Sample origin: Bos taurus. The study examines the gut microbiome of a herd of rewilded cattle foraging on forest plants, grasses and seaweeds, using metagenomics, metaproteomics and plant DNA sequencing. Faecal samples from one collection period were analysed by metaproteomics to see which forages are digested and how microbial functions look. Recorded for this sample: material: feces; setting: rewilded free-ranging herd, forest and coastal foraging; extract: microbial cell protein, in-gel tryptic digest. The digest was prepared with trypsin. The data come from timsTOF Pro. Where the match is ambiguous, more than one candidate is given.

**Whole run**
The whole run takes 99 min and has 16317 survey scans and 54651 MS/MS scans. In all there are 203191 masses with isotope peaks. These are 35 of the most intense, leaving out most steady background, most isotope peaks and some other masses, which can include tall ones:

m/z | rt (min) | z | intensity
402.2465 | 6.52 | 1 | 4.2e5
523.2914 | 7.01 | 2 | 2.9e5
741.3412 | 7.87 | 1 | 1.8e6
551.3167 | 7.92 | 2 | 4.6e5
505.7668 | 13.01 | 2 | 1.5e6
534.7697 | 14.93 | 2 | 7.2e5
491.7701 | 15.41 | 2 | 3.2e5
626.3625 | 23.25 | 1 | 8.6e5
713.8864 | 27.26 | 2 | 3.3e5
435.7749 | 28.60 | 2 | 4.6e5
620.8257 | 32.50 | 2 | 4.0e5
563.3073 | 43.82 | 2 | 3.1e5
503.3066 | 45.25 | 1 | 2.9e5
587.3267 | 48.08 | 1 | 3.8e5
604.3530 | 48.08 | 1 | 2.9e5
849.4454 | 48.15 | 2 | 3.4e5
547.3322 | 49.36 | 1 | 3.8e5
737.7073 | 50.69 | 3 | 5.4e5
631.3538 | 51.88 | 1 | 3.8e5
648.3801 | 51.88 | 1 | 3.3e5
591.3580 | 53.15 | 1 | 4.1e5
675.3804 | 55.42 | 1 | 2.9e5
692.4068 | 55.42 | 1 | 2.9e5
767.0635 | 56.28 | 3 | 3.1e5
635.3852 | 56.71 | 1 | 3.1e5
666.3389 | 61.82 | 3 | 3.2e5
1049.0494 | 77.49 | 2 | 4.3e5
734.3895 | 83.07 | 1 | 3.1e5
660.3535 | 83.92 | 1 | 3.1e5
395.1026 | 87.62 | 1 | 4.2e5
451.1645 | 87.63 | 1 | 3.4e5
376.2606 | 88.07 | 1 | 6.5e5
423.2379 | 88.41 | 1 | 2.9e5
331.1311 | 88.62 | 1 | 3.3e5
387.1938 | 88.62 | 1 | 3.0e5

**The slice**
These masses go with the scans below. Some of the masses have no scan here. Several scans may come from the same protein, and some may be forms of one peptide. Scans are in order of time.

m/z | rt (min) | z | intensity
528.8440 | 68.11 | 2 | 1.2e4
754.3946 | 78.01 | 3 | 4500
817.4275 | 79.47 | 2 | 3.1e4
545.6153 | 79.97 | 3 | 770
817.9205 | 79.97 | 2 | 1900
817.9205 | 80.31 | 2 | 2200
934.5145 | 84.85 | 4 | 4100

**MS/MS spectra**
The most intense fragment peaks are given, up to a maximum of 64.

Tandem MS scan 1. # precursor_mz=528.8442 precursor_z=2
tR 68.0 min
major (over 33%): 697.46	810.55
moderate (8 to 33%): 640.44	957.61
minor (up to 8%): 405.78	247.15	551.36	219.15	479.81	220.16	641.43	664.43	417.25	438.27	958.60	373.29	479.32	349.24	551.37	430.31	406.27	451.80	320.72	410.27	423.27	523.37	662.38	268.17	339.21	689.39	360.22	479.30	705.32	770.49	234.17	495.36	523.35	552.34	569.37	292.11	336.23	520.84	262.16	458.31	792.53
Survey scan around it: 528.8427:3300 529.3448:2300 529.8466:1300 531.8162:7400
Fragment matches: {"219.15": "a2", "247.15": "b2", "320.72": "y6^2", "349.24": "y7^2", "360.22": "b3", "373.29": "y3", "405.78": "y8^2", "417.25": "b4", "430.31": "y4", "479.30": "y9^2", "640.44": "y6", "697.46": "y7", "810.55": "y8", "957.61": "y9"}
Interpretation: VFIGPLGLIK
Posterior probability: 99%
Protein: Uncharacterized protein (ZG16B, G3MZ19)

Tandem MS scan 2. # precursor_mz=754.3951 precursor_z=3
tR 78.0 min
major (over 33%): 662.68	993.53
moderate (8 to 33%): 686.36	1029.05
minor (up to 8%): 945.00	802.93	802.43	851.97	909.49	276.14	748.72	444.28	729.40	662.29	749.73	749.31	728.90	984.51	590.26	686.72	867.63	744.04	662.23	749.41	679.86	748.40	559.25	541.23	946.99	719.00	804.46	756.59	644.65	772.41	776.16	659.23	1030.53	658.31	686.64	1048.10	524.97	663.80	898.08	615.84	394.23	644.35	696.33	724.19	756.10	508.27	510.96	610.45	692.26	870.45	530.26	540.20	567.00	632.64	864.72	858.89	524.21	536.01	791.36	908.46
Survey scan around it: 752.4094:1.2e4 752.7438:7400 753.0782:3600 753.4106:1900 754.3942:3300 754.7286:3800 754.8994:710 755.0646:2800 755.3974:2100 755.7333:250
Fragment matches: {"276.14": "b3", "444.28": "y4", "530.26": "internal PADVF", "541.23": "b6-18", "559.25": "b6", "658.31": "b7", "662.68": "y17^3", "686.36": "y18^3", "728.90": "y12^2", "729.40": "y12^2 13C", "748.40": "precursor-18^3", "748.72": "precursor-17^3", "802.43": "y13^2", "802.93": "y13^2 13C", "851.97": "y14^2", "909.49": "y15^2", "945.00": "y16^2", "984.51": "y17-18^2", "993.53": "y17^2", "1029.05": "y18^2"}
Interpretation: GFAPADVFVQW[+15.9949]LQRGEPVTK
Posterior probability: 35%
Other candidates: anything else (confidence 65%)
Protein: Ig mu chain C region (A0A3Q1M032), if the peptide is right

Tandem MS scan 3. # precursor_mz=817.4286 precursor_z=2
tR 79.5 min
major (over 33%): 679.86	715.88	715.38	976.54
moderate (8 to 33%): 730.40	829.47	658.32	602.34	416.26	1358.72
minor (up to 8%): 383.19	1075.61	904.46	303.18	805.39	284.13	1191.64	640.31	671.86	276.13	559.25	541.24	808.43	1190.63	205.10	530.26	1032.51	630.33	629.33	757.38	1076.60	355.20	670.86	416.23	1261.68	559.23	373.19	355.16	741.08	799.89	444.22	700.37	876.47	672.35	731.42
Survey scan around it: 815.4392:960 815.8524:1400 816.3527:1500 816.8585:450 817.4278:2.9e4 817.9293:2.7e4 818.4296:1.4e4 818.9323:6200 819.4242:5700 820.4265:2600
Fragment matches: {"205.10": "b2", "276.13": "b3", "284.13": "internal PAD", "303.18": "y2", "355.16": "internal APAD", "373.19": "b4", "383.19": "internal PADV", "416.23": "a5", "416.26": "y3", "444.22": "b5", "530.26": "internal PADVF", "541.24": "b6-18", "559.25": "b6", "602.34": "y4", "629.33": "internal PADVFV", "630.33": "a7", "640.31": "b7-18", "658.32": "b7", "670.86": "y11-18^2", "679.86": "y11^2", "715.38": "y12^2", "715.88": "y12^2 13C", "730.40": "y5", "805.39": "b8", "808.43": "precursor-18^2", "829.47": "y6", "904.46": "b9", "976.54": "y7", "1032.51": "b10", "1075.61": "y8", "1190.63": "y9", "1191.64": "y9 13C", "1261.68": "y10", "1358.72": "y11"}
Interpretation: GFAPADVFVQWLQR
Posterior probability: 99%
Protein: Ig mu chain C region (A0A3Q1M032)

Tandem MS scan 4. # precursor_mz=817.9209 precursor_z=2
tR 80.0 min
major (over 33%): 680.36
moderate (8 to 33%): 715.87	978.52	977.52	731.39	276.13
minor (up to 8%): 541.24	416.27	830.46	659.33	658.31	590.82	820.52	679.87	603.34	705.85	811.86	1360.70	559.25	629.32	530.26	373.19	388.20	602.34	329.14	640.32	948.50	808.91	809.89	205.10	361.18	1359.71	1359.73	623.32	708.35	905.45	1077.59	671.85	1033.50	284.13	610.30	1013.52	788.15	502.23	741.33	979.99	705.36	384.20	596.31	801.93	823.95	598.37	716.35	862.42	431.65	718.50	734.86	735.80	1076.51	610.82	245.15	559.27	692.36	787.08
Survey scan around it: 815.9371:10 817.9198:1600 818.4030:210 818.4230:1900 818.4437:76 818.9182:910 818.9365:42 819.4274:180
Against scan 3, this peptide measures about 0.98 Da heavier. Recurring here: that scan's b2, b3, b4, b6, b7, y3 and y4. Shifted by that mass: that scan's b10 to 1033.50, y5 to 731.39, y6 to 830.46, y7 to 977.52, y11 to 1359.71.
Fragment matches: {"205.10": "b2", "276.13": "b3", "284.13": "internal PAD", "373.19": "b4", "416.27": "y3", "530.26": "internal PADVF", "541.24": "b6-18", "559.25": "b6", "596.31": "y9^2", "602.34": "y4", "623.32": "y10-17^2", "658.31": "b7", "671.85": "y11-17^2", "680.36": "y11^2", "715.87": "y12^2", "731.39": "y5", "808.91": "precursor-18^2", "830.46": "y6", "977.52": "y7", "978.52": "y7 13C", "1033.50": "b10", "1359.71": "y11", "1360.70": "y11 13C"}
Interpretation: GFAPADVFVQ[+0.9840]WLQR
Posterior probability: 99%
Protein: Ig mu chain C region (A0A3Q1M032)

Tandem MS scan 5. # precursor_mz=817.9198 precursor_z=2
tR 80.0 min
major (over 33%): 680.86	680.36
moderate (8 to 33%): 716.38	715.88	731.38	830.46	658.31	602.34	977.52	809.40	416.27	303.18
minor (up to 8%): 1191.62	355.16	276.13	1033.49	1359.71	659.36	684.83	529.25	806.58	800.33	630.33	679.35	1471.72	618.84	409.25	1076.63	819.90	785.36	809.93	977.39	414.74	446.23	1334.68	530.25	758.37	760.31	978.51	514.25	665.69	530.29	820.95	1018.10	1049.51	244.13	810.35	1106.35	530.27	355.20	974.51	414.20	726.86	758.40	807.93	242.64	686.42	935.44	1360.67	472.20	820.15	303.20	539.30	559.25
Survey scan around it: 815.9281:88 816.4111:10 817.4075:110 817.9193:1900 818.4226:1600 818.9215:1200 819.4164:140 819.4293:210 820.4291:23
The same precursor as scan 4 and at about the same time. The peaks in common include scan 4's y3, y4, y5, y6, y7, y11, y11^2 and y12^2.
Fragment matches: {"276.13": "b3", "303.18": "y2", "355.16": "internal APAD", "416.27": "y3", "530.29": "y8-17^2", "559.25": "b6", "602.34": "y4", "630.33": "a7", "658.31": "b7", "680.36": "y11^2", "680.86": "y11^2 13C", "715.88": "y12^2", "716.38": "y12^2 13C", "731.38": "y5", "809.40": "precursor-17^2", "830.46": "y6", "977.52": "y7", "1033.49": "b10", "1191.62": "y9", "1359.71": "y11"}
Interpretation: GFAPADVFVQ[+0.9840]WLQR
Posterior probability: 99%
Protein: Ig mu chain C region (A0A3Q1M032)

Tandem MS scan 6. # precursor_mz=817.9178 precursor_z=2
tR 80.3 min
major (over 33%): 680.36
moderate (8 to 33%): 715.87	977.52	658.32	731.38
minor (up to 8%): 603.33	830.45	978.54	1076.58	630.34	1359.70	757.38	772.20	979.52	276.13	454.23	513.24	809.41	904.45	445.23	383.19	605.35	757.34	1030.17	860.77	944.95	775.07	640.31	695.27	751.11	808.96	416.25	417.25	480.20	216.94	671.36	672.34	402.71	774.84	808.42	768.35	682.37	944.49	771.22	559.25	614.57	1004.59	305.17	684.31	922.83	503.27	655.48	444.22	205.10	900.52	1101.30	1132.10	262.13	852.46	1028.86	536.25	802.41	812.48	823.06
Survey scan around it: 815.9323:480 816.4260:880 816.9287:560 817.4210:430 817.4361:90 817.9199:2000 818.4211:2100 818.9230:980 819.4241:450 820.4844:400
The same precursor as scan 5 and at about the same time. A modification may sit on another residue here, which would move the fragments between the two sites. The peaks in common include that scan's b6, b7, y5, y6, y7, y11, y11^2 and y12^2.
Fragment matches: {"276.13": "b3", "383.19": "internal PADV", "417.25": "y3", "444.22": "b5", "559.25": "b6", "603.33": "y4", "640.31": "b7-18", "658.32": "b7", "680.36": "y11^2", "715.87": "y12^2", "731.38": "y5", "809.41": "precursor-17^2", "830.45": "y6", "904.45": "b9", "977.52": "y7", "1076.58": "y8", "1359.70": "y11"}
Interpretation: GFAPADVFVQWLQ[+0.9840]R
Posterior probability: 95%
Protein: Ig mu chain C region (A0A3Q1M032)

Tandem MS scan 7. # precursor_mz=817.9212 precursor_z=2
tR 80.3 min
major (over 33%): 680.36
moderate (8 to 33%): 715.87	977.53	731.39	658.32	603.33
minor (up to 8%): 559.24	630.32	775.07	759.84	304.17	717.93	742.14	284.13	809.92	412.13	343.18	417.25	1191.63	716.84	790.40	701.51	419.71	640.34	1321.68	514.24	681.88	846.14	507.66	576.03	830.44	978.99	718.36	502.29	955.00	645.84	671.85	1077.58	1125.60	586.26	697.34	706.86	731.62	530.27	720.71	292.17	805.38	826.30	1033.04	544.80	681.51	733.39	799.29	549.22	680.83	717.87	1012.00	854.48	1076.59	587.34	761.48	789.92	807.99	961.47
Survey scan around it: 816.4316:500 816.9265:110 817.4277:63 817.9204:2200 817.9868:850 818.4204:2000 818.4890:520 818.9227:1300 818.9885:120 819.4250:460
Same precursor as scan 4 and at about the same time. A modification may sit on another residue here, which would move the fragments between the two sites. Recurring here: that scan's b6, b7, y5, y6, y7, y11^2 and y12^2.
Fragment matches: {"417.25": "y3", "530.27": "internal PADVF", "559.24": "b6", "603.33": "y4", "630.32": "a7", "658.32": "b7", "671.85": "y11-17^2", "680.36": "y11^2", "706.86": "y12-18^2", "715.87": "y12^2", "731.39": "y5", "805.38": "b8", "830.44": "y6", "977.53": "y7", "1076.59": "y8", "1191.63": "y9"}
Interpretation: GFAPADVFVQWLQ[+0.9840]R
Posterior probability: 98%
Protein: Ig mu chain C region (A0A3Q1M032)

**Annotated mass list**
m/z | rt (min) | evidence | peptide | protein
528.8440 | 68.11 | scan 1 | VFIGPLGLIK | ZG16B
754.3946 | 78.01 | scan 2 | GFAPADVFVQW[+15.9949]LQRGEPVTK (only a guess) | Ig mu chain C region (A0A3Q1M032), if the peptide is right
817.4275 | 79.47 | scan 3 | GFAPADVFVQWLQR | Ig mu chain C region (A0A3Q1M032)
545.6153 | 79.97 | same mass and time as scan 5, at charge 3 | GFAPADVFVQ[+0.9840]WLQR | Ig mu chain C region (A0A3Q1M032)
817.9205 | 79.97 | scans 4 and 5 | GFAPADVFVQ[+0.9840]WLQR | Ig mu chain C region (A0A3Q1M032)
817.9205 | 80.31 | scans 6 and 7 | GFAPADVFVQWLQ[+0.9840]R | Ig mu chain C region (A0A3Q1M032)
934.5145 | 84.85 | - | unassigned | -